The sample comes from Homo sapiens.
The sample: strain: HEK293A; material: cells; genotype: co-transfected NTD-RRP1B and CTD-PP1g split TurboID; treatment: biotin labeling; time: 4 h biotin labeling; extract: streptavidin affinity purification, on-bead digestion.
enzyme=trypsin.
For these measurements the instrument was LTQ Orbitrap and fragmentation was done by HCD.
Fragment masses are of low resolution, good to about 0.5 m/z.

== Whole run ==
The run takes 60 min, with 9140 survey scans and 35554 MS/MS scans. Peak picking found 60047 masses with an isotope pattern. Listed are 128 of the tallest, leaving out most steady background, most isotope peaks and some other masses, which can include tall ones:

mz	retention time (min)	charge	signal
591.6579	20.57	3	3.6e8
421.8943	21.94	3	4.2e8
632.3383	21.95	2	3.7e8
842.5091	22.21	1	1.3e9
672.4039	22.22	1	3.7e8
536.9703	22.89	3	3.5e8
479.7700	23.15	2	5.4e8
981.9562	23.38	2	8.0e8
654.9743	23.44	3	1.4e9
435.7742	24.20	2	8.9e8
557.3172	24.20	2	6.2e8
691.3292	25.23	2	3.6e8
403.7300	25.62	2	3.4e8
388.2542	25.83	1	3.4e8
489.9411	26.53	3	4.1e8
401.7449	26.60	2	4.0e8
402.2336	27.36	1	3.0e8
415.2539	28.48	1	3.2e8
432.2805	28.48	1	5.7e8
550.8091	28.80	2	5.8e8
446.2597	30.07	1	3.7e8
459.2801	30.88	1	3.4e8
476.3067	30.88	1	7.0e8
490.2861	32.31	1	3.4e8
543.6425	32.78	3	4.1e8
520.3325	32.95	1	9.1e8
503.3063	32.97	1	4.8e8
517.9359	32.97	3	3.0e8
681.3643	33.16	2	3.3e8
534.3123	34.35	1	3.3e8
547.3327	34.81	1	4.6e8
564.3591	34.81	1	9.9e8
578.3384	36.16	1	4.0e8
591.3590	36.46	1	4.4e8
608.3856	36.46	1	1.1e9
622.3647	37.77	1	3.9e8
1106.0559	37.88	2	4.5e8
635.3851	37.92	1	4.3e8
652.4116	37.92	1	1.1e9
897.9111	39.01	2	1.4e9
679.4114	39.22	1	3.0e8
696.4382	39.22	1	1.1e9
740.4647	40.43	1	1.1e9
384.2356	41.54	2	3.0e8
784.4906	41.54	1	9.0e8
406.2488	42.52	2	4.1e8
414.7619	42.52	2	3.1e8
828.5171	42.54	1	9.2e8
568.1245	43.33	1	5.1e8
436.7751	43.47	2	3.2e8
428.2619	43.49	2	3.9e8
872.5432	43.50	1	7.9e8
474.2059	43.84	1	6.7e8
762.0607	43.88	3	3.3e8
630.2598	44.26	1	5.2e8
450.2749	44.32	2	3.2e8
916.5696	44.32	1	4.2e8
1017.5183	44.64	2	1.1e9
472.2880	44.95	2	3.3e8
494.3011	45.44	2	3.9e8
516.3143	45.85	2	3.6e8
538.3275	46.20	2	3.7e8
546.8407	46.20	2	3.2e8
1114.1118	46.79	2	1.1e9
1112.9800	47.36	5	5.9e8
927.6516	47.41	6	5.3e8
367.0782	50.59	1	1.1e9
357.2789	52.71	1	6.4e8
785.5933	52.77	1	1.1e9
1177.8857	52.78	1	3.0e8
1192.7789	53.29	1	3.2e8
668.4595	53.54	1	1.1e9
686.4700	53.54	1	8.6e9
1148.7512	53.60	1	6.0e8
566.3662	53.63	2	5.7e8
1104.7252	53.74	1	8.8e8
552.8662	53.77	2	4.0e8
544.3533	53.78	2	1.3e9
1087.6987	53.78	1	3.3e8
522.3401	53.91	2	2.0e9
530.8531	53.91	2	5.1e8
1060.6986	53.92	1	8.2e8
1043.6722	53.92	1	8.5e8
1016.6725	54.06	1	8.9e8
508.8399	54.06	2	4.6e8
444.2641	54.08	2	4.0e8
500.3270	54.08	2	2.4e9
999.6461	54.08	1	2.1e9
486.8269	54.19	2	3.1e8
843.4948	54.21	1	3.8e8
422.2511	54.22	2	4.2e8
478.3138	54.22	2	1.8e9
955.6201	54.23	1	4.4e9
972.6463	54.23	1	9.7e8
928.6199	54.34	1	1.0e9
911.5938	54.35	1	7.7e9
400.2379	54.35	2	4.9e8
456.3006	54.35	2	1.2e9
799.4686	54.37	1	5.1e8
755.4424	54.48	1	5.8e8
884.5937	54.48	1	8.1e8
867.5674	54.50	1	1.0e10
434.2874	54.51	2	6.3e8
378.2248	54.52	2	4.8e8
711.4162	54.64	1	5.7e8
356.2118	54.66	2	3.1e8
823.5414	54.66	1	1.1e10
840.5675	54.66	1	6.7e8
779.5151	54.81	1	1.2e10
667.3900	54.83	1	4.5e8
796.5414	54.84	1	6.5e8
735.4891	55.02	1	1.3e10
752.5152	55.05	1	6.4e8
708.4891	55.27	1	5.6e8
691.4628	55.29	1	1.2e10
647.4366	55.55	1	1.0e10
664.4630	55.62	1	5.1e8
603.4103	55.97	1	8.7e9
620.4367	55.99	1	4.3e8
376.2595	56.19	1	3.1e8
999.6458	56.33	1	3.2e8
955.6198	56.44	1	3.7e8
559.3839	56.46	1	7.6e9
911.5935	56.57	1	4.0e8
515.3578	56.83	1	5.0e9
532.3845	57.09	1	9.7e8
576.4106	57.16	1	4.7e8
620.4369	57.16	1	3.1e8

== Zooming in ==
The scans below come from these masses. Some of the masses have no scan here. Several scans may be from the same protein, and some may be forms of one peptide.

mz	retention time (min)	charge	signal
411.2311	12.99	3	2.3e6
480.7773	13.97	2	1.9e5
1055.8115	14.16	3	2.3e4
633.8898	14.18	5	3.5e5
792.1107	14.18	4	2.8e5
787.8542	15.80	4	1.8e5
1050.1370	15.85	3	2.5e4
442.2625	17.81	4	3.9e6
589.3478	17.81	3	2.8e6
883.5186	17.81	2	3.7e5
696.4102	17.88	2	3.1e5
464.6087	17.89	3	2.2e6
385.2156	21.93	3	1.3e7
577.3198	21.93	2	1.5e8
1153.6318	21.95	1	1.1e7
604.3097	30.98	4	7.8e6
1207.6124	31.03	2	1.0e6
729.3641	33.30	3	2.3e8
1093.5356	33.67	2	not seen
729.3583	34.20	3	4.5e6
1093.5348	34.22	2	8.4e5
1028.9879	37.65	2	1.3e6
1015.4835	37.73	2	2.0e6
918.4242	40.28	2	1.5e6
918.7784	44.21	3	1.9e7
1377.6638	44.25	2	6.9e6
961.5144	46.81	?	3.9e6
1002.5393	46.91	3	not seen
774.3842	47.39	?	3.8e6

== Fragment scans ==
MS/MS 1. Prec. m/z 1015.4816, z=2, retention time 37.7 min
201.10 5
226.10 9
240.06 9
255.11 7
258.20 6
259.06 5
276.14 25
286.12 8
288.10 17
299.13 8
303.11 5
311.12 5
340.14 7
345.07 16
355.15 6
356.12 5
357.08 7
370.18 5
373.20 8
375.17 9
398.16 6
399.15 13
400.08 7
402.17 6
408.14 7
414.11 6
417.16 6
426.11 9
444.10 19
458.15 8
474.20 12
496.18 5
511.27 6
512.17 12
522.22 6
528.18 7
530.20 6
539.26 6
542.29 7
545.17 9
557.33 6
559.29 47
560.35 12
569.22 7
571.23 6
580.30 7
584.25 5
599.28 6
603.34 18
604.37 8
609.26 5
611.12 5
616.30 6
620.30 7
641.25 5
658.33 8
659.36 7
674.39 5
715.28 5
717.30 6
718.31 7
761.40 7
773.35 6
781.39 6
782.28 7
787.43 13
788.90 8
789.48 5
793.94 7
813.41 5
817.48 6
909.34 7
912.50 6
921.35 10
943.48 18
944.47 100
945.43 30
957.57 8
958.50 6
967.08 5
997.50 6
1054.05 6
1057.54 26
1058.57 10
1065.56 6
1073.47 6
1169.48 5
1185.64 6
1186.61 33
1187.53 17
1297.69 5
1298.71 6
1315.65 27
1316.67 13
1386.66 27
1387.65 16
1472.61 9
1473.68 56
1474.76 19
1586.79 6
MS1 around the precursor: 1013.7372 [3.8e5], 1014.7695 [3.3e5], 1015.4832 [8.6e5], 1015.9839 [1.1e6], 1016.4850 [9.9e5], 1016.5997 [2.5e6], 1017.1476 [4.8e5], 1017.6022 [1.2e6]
Ranking:
#1 VGDGDLSAEEIPEN(deam)EVSLR, probability 95%
Fragment ions: 944.47 y8; 1473.68 y13; 1186.61 y10; 945.43 y8+i; 1315.65 y11; 1386.66 y12; 1057.54 y9; 444.10 b5; 1474.76 y13+i; 603.34 y5; 288.10 y2; 1187.53 y10+i; 1387.65 y12+i; 1316.67 y11+i; 474.20 y4; 1058.57 y9+i; 426.11 b5-H2O; 375.17 y3; 658.33 y11²⁺; 604.37 y5+i; 718.31 y6; 793.94 y14²⁺; 1586.79 y14; 557.33 b6; 539.26 b6-H2O; 616.30 a7; 1169.48 y10-NH3; 715.28 b8; 1297.69 y11-H2O; 311.12 b4-H2O

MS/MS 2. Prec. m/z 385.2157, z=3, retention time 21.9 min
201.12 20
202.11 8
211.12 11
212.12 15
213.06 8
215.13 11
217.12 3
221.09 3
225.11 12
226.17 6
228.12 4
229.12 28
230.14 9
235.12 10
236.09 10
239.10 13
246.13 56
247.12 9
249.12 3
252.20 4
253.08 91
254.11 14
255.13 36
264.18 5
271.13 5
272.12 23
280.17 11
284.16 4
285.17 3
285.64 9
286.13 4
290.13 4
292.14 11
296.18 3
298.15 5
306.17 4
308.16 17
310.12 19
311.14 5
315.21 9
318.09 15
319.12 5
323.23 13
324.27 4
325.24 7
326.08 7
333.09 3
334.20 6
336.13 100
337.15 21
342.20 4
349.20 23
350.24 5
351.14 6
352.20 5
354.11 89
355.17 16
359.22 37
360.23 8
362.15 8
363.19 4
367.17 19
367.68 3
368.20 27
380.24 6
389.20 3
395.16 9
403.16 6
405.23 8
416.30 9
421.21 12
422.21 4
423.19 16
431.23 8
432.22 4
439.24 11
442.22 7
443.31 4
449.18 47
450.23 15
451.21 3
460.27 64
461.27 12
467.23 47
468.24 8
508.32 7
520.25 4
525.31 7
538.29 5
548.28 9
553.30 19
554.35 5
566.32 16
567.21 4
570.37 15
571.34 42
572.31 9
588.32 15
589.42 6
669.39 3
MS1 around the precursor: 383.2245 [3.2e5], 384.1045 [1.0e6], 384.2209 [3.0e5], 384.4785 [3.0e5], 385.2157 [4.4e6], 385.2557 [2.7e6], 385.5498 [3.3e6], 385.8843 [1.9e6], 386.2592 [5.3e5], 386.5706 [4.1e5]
Ranking:
#1 DHTLVQTIAR, probability 99%
Fragment ions: 336.13 b3-H2O; 253.08 b2; 354.11 b3; 460.27 y4; 246.13 y2; 467.23 b4; 449.18 b4-H2O; 359.22 y3; 229.12 y2-NH3; 566.32 b5; 355.17 b3+i; 588.32 y5; 450.23 b4-H2O+i; 461.27 y4+i; 225.11 a2; 439.24 a4; 548.28 b5-H2O; 468.24 b4+i; 360.23 y3+i; 326.08 a3; 589.42 y5+i; 567.21 b5+i

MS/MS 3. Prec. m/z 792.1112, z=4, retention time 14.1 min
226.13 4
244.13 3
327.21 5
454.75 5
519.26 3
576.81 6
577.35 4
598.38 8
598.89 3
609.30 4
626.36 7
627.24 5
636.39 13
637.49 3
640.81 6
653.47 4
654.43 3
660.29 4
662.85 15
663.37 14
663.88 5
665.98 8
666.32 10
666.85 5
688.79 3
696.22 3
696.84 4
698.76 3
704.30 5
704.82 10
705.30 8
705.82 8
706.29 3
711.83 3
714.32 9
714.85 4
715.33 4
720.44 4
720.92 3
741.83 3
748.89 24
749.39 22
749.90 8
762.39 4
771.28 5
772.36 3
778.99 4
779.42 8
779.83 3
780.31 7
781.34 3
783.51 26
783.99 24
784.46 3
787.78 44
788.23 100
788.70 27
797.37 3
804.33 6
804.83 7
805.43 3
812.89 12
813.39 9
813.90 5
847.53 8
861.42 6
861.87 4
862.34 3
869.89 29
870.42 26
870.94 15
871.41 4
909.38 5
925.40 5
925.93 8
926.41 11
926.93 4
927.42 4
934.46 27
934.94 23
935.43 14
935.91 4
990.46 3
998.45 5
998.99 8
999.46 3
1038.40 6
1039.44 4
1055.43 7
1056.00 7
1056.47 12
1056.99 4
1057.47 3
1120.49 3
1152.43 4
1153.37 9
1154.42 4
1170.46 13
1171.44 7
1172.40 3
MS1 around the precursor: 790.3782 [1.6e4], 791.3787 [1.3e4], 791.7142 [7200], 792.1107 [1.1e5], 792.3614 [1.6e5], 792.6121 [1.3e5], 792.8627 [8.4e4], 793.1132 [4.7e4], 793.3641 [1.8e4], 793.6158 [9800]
Ranking:
#1 QPREDGNEEDKENQGDETQGQQPPQRR, probability 99%
Fragment ions: 787.78 parent-H2O⁴⁺; 869.89 y15²⁺; 934.46 y16²⁺; 748.89 y13²⁺; 662.85 y11²⁺; 636.39 y5-NH3; 1170.46 b10; 812.89 y14²⁺; 1056.47 y18²⁺; 926.41 b8; 666.32 b6-NH3 or y17³⁺; 1153.37 b10-NH3; 714.32 b12²⁺; 598.38 y10²⁺ or a5; 847.53 y22³⁺; 779.42 b7-H2O; 626.36 b5; 1055.43 b9; 1171.44 b10+i; 226.13 b2; 1154.42 b10-NH3+i; 653.47 y5; 637.49 y5-NH3+i; 797.37 b7

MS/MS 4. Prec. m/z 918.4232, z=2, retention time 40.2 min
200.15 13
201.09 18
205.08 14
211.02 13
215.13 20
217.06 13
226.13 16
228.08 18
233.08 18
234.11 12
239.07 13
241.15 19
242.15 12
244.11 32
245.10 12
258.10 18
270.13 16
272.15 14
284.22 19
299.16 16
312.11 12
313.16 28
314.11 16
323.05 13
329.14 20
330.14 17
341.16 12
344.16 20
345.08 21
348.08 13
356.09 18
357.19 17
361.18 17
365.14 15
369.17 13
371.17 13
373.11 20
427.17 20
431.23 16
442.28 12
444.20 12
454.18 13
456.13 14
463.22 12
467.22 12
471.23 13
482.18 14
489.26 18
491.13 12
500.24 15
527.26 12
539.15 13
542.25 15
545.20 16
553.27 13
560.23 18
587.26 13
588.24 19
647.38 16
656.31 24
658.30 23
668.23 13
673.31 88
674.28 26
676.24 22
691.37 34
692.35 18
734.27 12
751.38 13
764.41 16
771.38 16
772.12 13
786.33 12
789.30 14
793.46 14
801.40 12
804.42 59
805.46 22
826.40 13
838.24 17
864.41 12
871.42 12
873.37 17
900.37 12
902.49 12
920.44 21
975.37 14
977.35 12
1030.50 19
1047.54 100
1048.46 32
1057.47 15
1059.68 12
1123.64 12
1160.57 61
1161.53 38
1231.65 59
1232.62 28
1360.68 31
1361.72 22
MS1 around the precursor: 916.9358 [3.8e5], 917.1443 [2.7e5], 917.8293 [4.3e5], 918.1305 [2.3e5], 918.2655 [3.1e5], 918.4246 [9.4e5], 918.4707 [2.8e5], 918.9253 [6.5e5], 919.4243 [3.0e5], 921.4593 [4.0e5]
Ranking: no peptide assigned

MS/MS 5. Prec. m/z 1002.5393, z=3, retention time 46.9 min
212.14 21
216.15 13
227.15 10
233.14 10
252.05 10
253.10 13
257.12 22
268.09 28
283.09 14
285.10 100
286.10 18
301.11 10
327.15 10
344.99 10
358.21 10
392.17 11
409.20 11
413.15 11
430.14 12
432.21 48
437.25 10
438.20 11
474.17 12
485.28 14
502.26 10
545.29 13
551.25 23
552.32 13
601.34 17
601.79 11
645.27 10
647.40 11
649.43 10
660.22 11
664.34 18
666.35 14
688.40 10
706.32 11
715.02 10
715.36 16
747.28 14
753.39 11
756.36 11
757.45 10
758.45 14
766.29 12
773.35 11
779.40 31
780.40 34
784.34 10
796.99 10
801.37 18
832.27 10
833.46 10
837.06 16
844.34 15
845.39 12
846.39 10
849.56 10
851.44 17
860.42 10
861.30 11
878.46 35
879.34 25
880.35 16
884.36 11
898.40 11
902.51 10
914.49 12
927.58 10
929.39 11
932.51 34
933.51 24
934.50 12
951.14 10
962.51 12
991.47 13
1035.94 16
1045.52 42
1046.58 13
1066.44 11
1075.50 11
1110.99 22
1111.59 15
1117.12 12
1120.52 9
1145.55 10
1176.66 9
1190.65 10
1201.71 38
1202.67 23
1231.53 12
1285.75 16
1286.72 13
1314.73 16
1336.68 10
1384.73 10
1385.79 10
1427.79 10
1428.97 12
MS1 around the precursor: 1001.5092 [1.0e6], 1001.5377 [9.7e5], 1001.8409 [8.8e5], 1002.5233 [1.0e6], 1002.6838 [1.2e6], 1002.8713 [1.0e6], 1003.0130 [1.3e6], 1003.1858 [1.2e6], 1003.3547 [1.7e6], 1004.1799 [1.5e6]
Ranking:
#1 FHFIDIYLDELSKVGGKELLADQNLK, probability 99%
Fragment ions: 285.10 b2; 432.21 b3; 878.46 b23³⁺; 257.12 a2; 801.37 y7; 1285.75 y12; 485.28 y4-NH3; 1286.72 y12+i; 545.29 b4; 1117.12 y20²⁺; 914.49 y8; 660.22 b5; 773.35 b6; 1384.73 y13; 688.40 y6; 502.26 y4; 1385.79 y13+i

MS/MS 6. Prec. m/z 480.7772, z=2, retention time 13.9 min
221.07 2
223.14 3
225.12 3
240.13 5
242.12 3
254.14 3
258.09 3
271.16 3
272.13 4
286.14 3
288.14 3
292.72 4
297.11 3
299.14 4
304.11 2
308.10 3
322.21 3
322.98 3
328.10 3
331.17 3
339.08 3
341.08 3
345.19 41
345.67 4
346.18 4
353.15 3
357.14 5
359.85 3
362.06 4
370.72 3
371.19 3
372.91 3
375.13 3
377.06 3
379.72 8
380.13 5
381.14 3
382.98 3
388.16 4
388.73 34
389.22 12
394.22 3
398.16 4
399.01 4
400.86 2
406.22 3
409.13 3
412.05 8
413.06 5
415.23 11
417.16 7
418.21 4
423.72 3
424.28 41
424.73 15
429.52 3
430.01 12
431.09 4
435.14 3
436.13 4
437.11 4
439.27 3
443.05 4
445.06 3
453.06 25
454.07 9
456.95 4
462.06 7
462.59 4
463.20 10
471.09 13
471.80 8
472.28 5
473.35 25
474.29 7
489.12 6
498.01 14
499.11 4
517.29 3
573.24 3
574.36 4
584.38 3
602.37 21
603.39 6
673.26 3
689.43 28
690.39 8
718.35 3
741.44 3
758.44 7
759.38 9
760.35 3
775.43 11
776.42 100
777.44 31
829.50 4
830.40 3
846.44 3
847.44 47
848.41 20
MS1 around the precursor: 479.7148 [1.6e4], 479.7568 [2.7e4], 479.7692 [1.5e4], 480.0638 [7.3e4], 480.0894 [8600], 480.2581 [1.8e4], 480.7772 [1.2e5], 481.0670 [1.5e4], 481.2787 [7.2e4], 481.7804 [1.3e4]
Ranking:
#1 LASSEKGIR, probability 99%
Fragment ions: 776.42 y7; 847.44 y8; 424.28 y8²⁺; 345.19 y3; 388.73 y7²⁺; 777.44 y7+i; 689.43 y6; 473.35 y4; 602.37 y5; 848.41 y8+i; 415.23 y8-H2O²⁺; 759.38 y7-NH3; 690.39 y6+i; 474.29 y4+i; 603.39 y5+i; 272.13 b3; 584.38 y5-H2O; 254.14 b3-H2O; 271.16 y2-NH3; 288.14 y2; 760.35 y7-NH3+i; 673.26 b7

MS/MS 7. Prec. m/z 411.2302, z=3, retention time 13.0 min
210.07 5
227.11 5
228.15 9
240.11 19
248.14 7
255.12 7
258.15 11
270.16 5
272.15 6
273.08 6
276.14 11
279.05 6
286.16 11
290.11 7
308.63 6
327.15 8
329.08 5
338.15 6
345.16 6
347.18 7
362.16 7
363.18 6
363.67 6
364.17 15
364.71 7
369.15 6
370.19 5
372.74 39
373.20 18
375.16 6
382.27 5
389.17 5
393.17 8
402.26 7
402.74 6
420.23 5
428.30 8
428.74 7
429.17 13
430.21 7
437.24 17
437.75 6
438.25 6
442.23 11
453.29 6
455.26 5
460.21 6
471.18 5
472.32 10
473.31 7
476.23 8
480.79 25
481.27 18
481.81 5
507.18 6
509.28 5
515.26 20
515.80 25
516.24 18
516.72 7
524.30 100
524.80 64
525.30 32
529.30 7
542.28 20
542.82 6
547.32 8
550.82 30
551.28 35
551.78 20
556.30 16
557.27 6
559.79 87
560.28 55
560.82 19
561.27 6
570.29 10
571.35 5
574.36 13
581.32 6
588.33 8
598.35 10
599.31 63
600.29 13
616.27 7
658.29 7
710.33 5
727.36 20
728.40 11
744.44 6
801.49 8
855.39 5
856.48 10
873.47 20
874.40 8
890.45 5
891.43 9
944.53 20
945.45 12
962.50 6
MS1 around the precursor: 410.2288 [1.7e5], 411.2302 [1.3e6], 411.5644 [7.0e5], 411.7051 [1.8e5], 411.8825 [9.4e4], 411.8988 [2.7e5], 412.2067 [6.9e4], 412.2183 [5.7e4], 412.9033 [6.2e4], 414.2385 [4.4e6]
Compared with scan 6, this peptide measures about 271.13 Da heavier. Shifted by that mass, divided by the ion's charge: scan 6's y4 to 744.44 (y6 here), y5 to 873.47 (y7 here), y7²⁺ to 524.30 (y9²⁺ here), y8²⁺ to 559.79 (y10²⁺ here).
Ranking:
#1 LASSEKGIRDR, probability 99%
Fragment ions: 524.30 y9²⁺; 559.79 y10²⁺; 372.74 y6²⁺; 480.79 y8²⁺; 873.47 y7; 542.28 y4-NH3; 437.24 y7²⁺; 598.35 b6-H2O or y5-H2O; 874.40 y7+i; 290.11 y2; 744.44 y6

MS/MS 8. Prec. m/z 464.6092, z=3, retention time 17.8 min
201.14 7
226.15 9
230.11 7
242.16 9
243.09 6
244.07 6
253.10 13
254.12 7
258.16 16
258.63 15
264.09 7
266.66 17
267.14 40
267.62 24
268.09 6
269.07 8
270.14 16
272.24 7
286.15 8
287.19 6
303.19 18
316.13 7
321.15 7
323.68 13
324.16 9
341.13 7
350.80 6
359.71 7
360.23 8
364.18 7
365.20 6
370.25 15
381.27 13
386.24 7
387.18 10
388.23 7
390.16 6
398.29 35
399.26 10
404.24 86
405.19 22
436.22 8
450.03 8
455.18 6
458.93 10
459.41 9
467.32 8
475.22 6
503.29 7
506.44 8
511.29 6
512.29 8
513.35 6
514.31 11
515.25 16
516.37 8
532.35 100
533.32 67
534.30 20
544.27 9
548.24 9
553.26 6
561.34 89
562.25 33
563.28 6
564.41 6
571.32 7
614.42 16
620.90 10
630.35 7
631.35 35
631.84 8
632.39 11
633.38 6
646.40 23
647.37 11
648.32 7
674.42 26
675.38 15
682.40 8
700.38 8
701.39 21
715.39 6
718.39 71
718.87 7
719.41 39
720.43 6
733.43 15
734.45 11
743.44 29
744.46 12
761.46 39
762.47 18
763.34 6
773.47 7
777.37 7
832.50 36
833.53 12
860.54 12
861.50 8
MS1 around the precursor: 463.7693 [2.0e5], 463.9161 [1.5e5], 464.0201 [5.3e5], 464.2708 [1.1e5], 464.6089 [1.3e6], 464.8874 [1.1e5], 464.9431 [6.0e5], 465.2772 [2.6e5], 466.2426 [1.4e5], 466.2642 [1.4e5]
Ranking:
#1 LRQYISVKTQR, probability 99%
Fragment ions: 532.35 y4; 561.34 b4; 404.24 y3; 718.39 y6; 761.46 b6; 631.35 y5; 398.29 b3; 562.25 b4+i; 743.44 b6-H2O; 674.42 b5; 405.19 y3+i; 303.19 y2; 762.47 b6+i; 266.66 y4²⁺; 270.14 b2; 614.42 y5-NH3; 370.25 a3; 381.27 b6²⁺ or b3-NH3; 860.54 b7; 744.46 b6-H2O+i; 514.31 y4-H2O; 458.93 parent-H2O³⁺; 399.26 b3+i; 387.18 y3-NH3; 544.27 b4-NH3; 286.15 y2-NH3; 861.50 b7+i; 359.71 y6²⁺; 386.24 y3-H2O

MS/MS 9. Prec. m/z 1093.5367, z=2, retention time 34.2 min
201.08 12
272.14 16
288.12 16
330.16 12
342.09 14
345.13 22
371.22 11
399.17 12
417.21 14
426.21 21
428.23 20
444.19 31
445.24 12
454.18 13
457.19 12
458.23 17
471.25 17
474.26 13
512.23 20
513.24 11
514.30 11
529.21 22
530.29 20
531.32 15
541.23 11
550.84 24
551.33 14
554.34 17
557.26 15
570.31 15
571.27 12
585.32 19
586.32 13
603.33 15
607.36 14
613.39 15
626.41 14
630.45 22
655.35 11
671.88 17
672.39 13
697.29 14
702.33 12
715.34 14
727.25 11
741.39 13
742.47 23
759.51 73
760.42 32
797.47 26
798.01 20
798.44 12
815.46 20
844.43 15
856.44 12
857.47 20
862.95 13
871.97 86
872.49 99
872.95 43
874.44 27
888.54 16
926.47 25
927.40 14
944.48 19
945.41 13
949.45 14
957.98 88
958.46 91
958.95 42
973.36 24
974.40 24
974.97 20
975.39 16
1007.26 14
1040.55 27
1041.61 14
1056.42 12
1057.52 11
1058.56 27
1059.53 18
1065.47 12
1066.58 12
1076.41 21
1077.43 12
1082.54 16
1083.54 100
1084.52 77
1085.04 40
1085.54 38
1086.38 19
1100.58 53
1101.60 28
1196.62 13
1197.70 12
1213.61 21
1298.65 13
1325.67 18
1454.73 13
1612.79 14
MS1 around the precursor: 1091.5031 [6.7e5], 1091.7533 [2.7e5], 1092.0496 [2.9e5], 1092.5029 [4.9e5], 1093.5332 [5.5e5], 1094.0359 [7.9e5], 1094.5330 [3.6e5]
Against scan 1, this peptide measures about 156.11 Da heavier. Shared peaks include scan 1's b5, b6 and b8. Moved by the same mass: scan 1's y3 to 531.32 (y4 here), y4 to 630.45 (y5 here), y5 to 759.51 (y6 here), y6 to 874.44 (y7 here), y8 to 1100.58 (y9 here).
Ranking:
#1 VGDGDLSAEEIPEN(deam)EVSLRR, probability 98%
Fragment ions: 1083.54 y9-NH3; 958.46 y17²⁺; 871.97 y15²⁺; 759.51 y6; 1100.58 y9; 760.42 y6+i; 444.19 b5; 1101.60 y9+i; 874.44 y7; 973.36 b10; 630.45 y5; 529.21 a6; 426.21 b5-H2O or y3-H2O; 1213.61 y10; 857.47 y7-NH3; 815.46 y14²⁺; 1325.67 y11-NH3; 671.88 y11²⁺; 1082.54 y9-H2O; 272.14 b3; 531.32 y4; 557.26 b6; 844.43 b9; 613.39 y5-NH3; 607.36 y10²⁺; 715.34 b8; 1612.79 y14-NH3; 697.29 b8-H2O; 741.39 y6-H2O; 1196.62 y10-NH3; 1454.73 y12-NH3; 445.24 b5+i; 856.44 y7-H2O; 514.30 y4-NH3

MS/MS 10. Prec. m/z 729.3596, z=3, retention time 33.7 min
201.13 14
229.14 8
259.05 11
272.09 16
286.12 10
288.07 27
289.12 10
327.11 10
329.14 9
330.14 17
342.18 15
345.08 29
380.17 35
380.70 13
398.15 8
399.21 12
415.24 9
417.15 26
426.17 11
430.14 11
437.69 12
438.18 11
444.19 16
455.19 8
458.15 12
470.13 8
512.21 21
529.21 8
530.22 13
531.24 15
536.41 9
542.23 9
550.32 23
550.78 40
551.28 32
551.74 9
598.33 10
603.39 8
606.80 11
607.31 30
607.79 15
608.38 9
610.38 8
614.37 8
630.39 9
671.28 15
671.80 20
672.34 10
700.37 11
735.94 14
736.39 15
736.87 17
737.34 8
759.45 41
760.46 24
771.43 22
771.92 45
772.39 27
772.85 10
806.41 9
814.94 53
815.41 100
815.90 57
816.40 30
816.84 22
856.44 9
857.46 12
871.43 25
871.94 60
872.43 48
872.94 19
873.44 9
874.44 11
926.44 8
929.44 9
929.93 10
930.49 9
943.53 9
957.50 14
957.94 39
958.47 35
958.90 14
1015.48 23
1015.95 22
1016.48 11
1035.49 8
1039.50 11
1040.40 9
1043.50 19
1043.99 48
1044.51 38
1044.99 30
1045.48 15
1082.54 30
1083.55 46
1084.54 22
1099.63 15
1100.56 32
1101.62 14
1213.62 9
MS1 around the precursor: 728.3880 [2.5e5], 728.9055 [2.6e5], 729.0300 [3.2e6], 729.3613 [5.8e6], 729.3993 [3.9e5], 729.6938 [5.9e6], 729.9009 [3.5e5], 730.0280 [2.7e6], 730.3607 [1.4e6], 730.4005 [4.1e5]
The same neutral mass as scan 9, at another charge. Shared peaks include scan 9's y4, y5, y6, y7, y9, y10, y10²⁺ and y14²⁺.
Ranking:
#1 VGDGDLSAEEIPEN(deam)EVSLRR, probability 70%
#2 anything else, probability 30%
Fragment ions: 815.41 y14²⁺; 871.94 y15²⁺ or b17²⁺; 1043.99 y19²⁺; 771.92 y13²⁺; 759.45 y6; 550.78 y9²⁺; 957.94 y17²⁺; 380.17 y6²⁺; 1100.56 y9; 607.31 y10²⁺; 760.46 y6+i; 1015.48 y18²⁺; 272.09 b3; 444.19 b5 or y3; 736.39 y12²⁺; 531.24 y4; 1101.62 y9+i; 857.46 y7-NH3; 874.44 y7; 426.17 b5-H2O or y3-H2O; 929.44 y16²⁺; 856.44 y7-H2O; 329.14 b4; 1213.62 y10; 630.39 y5

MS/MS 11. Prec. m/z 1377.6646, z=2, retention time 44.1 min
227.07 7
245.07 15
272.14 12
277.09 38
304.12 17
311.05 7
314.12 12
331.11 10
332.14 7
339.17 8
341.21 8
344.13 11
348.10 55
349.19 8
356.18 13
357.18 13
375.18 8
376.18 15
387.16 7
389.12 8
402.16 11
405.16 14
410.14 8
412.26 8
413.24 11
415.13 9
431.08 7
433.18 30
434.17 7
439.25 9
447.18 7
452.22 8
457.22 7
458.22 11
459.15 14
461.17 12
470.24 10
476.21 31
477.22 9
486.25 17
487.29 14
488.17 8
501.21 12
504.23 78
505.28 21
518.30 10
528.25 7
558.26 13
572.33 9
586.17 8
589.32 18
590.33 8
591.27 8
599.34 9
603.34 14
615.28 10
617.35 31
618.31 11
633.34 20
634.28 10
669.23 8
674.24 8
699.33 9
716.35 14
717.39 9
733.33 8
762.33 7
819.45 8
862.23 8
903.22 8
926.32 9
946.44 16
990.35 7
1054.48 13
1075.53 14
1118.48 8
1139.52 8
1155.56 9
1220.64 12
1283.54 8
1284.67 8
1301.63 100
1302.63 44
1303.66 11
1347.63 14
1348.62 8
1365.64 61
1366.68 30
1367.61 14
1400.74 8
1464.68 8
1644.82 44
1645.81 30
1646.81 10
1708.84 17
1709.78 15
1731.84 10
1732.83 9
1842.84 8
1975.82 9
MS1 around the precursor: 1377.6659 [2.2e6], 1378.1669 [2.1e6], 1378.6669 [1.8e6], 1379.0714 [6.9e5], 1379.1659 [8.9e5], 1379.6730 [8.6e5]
Ranking:
#1 GVFEAIVDQSPFVPEETM(ox)EEQKTK, probability 90%
#2 GVFEAIVDQSPFVPEETM(ox)EQEKTK, probability 5%
Fragment ions (top candidate): 504.23 b5 or y4; 1365.64 y11; 476.21 a5; 617.35 b6; 433.18 b4; 1366.68 y11+i; 633.34 y5; 589.32 a6; 486.25 b5-H2O or y4-H2O; 1708.84 y14; 304.12 b3; 1709.78 y14+i; 376.18 y3; 716.35 b7; 405.16 a4; 1347.63 y11-H2O; 618.31 b6+i; 615.28 y5-H2O; 634.28 y5+i; 415.13 b4-H2O; 599.34 b6-H2O; 699.33 b7-NH3; 1975.82 b18-NH3; 1464.68 y12; 1348.62 y11-H2O+i; 733.33 y12²⁺; 1139.52 y9; 762.33 y6; 434.17 b4+i

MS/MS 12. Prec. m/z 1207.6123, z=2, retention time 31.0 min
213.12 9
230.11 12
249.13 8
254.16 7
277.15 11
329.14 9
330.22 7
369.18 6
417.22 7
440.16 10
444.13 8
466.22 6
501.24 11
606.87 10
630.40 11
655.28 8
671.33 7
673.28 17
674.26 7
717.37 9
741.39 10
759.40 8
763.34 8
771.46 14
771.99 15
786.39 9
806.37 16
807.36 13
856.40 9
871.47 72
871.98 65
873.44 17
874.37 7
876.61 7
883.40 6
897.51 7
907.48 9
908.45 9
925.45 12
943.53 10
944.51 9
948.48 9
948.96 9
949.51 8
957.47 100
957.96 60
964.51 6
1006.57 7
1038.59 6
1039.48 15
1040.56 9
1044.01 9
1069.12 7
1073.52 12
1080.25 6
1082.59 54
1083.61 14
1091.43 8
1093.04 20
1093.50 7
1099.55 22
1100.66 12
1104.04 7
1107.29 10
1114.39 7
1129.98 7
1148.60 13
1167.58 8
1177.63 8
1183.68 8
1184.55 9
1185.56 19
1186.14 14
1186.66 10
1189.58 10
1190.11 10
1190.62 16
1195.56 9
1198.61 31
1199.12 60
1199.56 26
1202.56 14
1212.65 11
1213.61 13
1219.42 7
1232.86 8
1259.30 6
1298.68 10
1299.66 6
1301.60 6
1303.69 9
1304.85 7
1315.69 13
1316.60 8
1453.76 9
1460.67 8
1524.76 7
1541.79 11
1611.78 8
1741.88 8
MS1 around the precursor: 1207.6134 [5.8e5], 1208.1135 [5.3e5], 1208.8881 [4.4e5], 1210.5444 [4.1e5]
Compared with scan 9, the neutral mass is about 228.15 Da heavier. The peaks in common include scan 9's y5, y6 and y15²⁺.
Ranking:
#1 TKVGDGDLSAEEIPENEVSLRR, probability 99%
Fragment ions: 957.47 y17²⁺; 871.47 y15²⁺; 1082.59 y9-NH3; 1198.61 parent-H2O²⁺; 1099.55 y9; 1093.04 y20²⁺; 1185.56 b12-NH3; 673.28 b7; 873.44 b9 or y7; 1202.56 b12; 771.46 y13²⁺ or b15²⁺; 1083.61 y9-NH3+i; 1315.69 b13; 1073.52 b11; 1100.66 y9+i; 230.11 b2; 501.24 b5; 630.40 y5; 1212.65 y10; 1541.79 y13; 1298.68 b13-NH3; 741.39 y6-H2O; 213.12 b2-NH3; 1195.56 y10-NH3; 329.14 b3; 786.39 b8; 1184.55 b12-H2O; 856.40 b9-NH3 or y7-NH3; 1453.76 y12-NH3; 1611.78 y14-NH3; 1316.60 b13+i; 759.40 y6; 1741.88 y15; 655.28 b7-H2O; 674.26 b7+i; 671.33 y11²⁺; 369.18 b4-NH3; 1299.66 b13-NH3+i

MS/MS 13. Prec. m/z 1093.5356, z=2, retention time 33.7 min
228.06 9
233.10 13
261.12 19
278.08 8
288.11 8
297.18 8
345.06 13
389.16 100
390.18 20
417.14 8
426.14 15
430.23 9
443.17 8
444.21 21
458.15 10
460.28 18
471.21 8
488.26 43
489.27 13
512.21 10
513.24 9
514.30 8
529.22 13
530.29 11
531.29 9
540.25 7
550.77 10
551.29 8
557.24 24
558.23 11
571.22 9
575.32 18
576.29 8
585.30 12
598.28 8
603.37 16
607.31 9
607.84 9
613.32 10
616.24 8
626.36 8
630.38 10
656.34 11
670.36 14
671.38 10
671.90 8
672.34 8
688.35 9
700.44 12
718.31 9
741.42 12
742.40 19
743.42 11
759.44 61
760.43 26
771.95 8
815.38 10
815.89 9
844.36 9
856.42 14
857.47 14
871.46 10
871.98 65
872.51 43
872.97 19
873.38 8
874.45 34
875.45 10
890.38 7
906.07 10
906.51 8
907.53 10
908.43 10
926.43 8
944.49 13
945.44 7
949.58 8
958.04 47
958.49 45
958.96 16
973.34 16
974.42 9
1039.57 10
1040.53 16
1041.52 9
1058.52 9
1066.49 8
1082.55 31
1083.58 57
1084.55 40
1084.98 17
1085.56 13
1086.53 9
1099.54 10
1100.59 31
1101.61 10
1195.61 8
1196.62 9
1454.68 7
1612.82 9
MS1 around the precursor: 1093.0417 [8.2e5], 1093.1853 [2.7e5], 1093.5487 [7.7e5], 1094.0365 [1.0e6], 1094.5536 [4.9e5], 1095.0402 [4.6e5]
Same precursor as scan 9. The peaks in common include that scan's y6, y7, y9, y10²⁺, y11²⁺, y14²⁺, y15²⁺ and y17²⁺.
Ranking:
#1 VGDGDLSAEEIPEN(deam)EVSLRR, probability 98%
Fragment ions: 871.98 y15²⁺; 759.44 y6; 958.04 y17²⁺; 874.45 y7; 1082.55 y9-H2O; 1100.59 y9; 760.43 y6+i; 557.24 b6; 444.21 b5 or y3; 742.40 y6-NH3; 973.34 b10; 426.14 b5-H2O; 857.47 y7-NH3; 856.42 y7-H2O; 529.22 a6; 741.42 y6-H2O; 558.23 b6+i; 743.42 y6-NH3+i; 815.38 y14²⁺; 1101.61 y9+i; 875.45 y7+i; 630.38 y5; 613.32 y5-NH3; 974.42 b10+i; 1058.52 a11; 607.31 y10²⁺; 531.29 y4; 844.36 b9; 1196.62 y10-NH3; 671.90 y11²⁺; 626.36 b7-H2O; 771.95 y13²⁺; 616.24 a7; 1195.61 y10-H2O; 1454.68 y12-NH3; 540.25 b6-NH3

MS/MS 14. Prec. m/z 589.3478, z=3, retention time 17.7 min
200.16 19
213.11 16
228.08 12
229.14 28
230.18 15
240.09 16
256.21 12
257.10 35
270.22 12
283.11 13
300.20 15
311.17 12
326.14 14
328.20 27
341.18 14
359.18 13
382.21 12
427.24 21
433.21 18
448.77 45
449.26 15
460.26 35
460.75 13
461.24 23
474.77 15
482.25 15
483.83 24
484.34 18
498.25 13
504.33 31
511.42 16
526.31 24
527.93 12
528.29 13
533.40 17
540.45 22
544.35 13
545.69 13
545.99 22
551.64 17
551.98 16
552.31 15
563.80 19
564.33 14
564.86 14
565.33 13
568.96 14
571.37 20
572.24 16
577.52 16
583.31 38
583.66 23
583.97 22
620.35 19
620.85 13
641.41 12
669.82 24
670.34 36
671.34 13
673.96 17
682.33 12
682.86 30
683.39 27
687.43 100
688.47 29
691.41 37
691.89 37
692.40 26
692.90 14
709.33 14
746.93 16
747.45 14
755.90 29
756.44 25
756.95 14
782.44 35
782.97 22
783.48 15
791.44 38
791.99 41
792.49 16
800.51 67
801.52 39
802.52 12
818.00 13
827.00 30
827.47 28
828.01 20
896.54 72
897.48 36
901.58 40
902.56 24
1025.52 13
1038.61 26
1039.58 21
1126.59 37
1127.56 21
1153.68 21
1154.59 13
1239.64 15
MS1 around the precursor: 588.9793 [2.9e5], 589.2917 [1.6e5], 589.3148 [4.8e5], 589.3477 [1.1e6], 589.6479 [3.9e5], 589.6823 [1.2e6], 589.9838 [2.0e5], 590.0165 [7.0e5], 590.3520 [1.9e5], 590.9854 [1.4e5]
Ranking:
#1 IAAKTKDHTLVQTIAR, probability 99%
Fragment ions: 687.43 y6; 800.51 y7; 901.58 y8; 801.52 y7+i; 583.31 parent-H2O³⁺; 791.44 y14²⁺; 691.89 y12²⁺; 460.26 y4; 504.33 y13³⁺; 827.00 y15²⁺; 688.47 y6+i; 755.90 y13²⁺; 229.14 y2-NH3; 1038.61 y9; 483.83 b9²⁺; 902.56 y8+i; 540.45 b10²⁺; 1039.58 y9+i; 1153.68 y10; 571.37 y5-NH3; 433.21 b8²⁺; 577.52 y10²⁺; 359.18 y3; 1154.59 y10+i; 228.08 a3 or y2-H2O; 256.21 b3; 641.41 y11²⁺

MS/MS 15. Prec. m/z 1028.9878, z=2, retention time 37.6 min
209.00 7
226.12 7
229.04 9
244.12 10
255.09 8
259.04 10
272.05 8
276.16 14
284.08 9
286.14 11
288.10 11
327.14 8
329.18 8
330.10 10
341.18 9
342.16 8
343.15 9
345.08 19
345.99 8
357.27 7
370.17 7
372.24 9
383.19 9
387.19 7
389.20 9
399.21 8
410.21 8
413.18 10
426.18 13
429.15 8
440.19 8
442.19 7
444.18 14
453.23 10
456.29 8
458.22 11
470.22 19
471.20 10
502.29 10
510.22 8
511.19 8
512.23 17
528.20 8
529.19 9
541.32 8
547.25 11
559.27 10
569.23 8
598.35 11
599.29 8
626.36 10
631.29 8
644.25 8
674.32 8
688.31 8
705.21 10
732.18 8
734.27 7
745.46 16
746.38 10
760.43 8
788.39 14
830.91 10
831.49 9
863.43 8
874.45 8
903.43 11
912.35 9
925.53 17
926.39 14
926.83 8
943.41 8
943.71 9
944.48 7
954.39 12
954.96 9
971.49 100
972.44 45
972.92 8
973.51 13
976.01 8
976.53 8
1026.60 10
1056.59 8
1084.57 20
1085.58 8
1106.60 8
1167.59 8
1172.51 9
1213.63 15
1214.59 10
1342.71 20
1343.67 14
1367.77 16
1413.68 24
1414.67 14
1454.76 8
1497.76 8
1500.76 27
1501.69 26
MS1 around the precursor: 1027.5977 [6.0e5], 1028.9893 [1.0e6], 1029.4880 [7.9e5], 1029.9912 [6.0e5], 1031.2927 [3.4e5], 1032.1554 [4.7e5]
Against scan 1, this peptide measures about 27.01 Da heavier. The peaks in common include scan 1's b5 and y2. Shifted by that mass: that scan's y6 to 745.46, y8 to 971.49, y9 to 1084.57, y10 to 1213.63, y11 to 1342.71.
Ranking:
#1 VGDGDLSAEEIPENEVS(fo)LR, probability 85%
#2 anything else, probability 15%
Fragment ions: 971.49 y8; 972.44 y8+i; 1500.76 y13; 1501.69 y13+i; 1413.68 y12; 1084.57 y9; 1342.71 y11; 745.46 y6; 1213.63 y10; 444.18 b5; 1343.67 y11+i; 1414.67 y12+i; 426.18 b5-H2O; 288.10 y2; 1214.59 y10+i; 244.12 a3; 626.36 b7-H2O; 502.29 y4; 529.19 a6; 644.25 b7; 329.18 b4; 1085.58 y9+i; 272.05 b3; 631.29 y5; 874.45 y7

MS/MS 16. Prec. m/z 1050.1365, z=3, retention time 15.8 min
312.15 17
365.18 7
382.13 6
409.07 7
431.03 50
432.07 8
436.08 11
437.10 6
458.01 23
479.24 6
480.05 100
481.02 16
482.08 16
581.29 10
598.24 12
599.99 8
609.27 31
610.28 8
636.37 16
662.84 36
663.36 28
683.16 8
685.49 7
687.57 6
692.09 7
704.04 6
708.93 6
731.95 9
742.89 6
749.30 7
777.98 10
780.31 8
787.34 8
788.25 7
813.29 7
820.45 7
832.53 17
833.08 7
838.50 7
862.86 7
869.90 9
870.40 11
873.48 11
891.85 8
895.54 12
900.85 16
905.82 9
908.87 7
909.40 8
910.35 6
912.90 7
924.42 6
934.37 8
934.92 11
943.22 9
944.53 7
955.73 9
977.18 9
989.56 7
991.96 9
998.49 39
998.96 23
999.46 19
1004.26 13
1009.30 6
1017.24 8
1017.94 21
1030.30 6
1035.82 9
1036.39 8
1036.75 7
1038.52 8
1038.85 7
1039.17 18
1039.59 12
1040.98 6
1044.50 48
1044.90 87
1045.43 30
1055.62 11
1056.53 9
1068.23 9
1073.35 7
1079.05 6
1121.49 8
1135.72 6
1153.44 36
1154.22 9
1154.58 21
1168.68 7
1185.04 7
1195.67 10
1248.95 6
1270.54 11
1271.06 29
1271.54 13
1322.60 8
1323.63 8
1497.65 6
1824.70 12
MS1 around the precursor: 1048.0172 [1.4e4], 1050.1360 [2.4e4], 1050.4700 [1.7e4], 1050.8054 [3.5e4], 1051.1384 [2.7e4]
Compared with scan 3, the neutral mass is about 17.03 Da lighter. The peaks in common include that scan's y11²⁺ and y16²⁺. Shifted by that mass: scan 3's b5 to 609.27, b7 to 780.31, b9 to 1038.52, b10 to 1153.44.
Ranking:
#1 (pyro)-QPREDGNEEDKENQGDETQGQQPPQRR, probability 98%
Fragment ions: 1044.50 parent-H2O³⁺; 998.49 y17²⁺; 1153.44 b10; 662.84 y11²⁺; 609.27 b5; 1271.06 y22²⁺; 636.37 y5-NH3; 598.24 y10²⁺; 1824.70 b16; 934.92 y16²⁺; 870.40 y15²⁺; 1195.67 y10; 581.29 a5; 610.28 b5+i; 780.31 b7; 1038.52 b9; 989.56 y17-H2O²⁺; 365.18 b3; 912.90 b16²⁺

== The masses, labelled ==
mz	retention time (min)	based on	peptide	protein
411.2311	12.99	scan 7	LASSEKGIRDR	RRP1B
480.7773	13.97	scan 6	LASSEKGIR	RRP1B
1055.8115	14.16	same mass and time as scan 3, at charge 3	QPREDGNEEDKENQGDETQGQQPPQRR	YBX1
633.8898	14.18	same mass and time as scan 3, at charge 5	QPREDGNEEDKENQGDETQGQQPPQRR	YBX1
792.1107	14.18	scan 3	QPREDGNEEDKENQGDETQGQQPPQRR	YBX1
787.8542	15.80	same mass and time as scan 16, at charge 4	(pyro)-QPREDGNEEDKENQGDETQGQQPPQRR	YBX1
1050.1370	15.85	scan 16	(pyro)-QPREDGNEEDKENQGDETQGQQPPQRR	YBX1
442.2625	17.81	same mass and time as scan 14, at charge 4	IAAKTKDHTLVQTIAR	RRP1B
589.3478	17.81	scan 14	IAAKTKDHTLVQTIAR	RRP1B
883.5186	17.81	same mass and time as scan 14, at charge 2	IAAKTKDHTLVQTIAR	RRP1B
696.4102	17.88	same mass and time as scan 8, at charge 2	LRQYISVKTQR	RRP1B
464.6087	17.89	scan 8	LRQYISVKTQR	RRP1B
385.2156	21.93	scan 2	DHTLVQTIAR	RRP1B
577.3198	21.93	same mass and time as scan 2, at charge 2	DHTLVQTIAR	RRP1B
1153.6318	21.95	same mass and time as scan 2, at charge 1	DHTLVQTIAR	RRP1B
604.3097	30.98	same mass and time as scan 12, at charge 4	TKVGDGDLSAEEIPENEVSLRR	RRP1B
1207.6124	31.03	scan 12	TKVGDGDLSAEEIPENEVSLRR	RRP1B
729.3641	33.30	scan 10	VGDGDLSAEEIPEN(deam)EVSLRR (uncertain)	RRP1B, if the peptide is right
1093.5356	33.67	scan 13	VGDGDLSAEEIPEN(deam)EVSLRR	RRP1B
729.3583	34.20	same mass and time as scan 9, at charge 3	VGDGDLSAEEIPEN(deam)EVSLRR	RRP1B
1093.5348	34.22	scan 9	VGDGDLSAEEIPEN(deam)EVSLRR	RRP1B
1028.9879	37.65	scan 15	VGDGDLSAEEIPENEVS(fo)LR	RRP1B
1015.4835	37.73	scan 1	VGDGDLSAEEIPEN(deam)EVSLR	RRP1B
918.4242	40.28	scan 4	unassigned	-
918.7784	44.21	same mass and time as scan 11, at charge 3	GVFEAIVDQSPFVPEETM(ox)EEQKTK	RRP1B
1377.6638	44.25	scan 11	GVFEAIVDQSPFVPEETM(ox)EEQKTK	RRP1B
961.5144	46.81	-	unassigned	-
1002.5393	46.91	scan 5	FHFIDIYLDELSKVGGKELLADQNLK	RRP1B
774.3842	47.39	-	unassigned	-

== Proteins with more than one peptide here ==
- Scans 1, 2, 5, 6, 7, 8, 9, 11, 12, 13, 14 and 15: 10 peptides of Ribosomal RNA processing protein 1 homolog B (RRP1B, Q14684). These scans cover residues 16-26, 31-41, 166-191 and 199-258 of its 758 residues. Scan 10 may belong here too.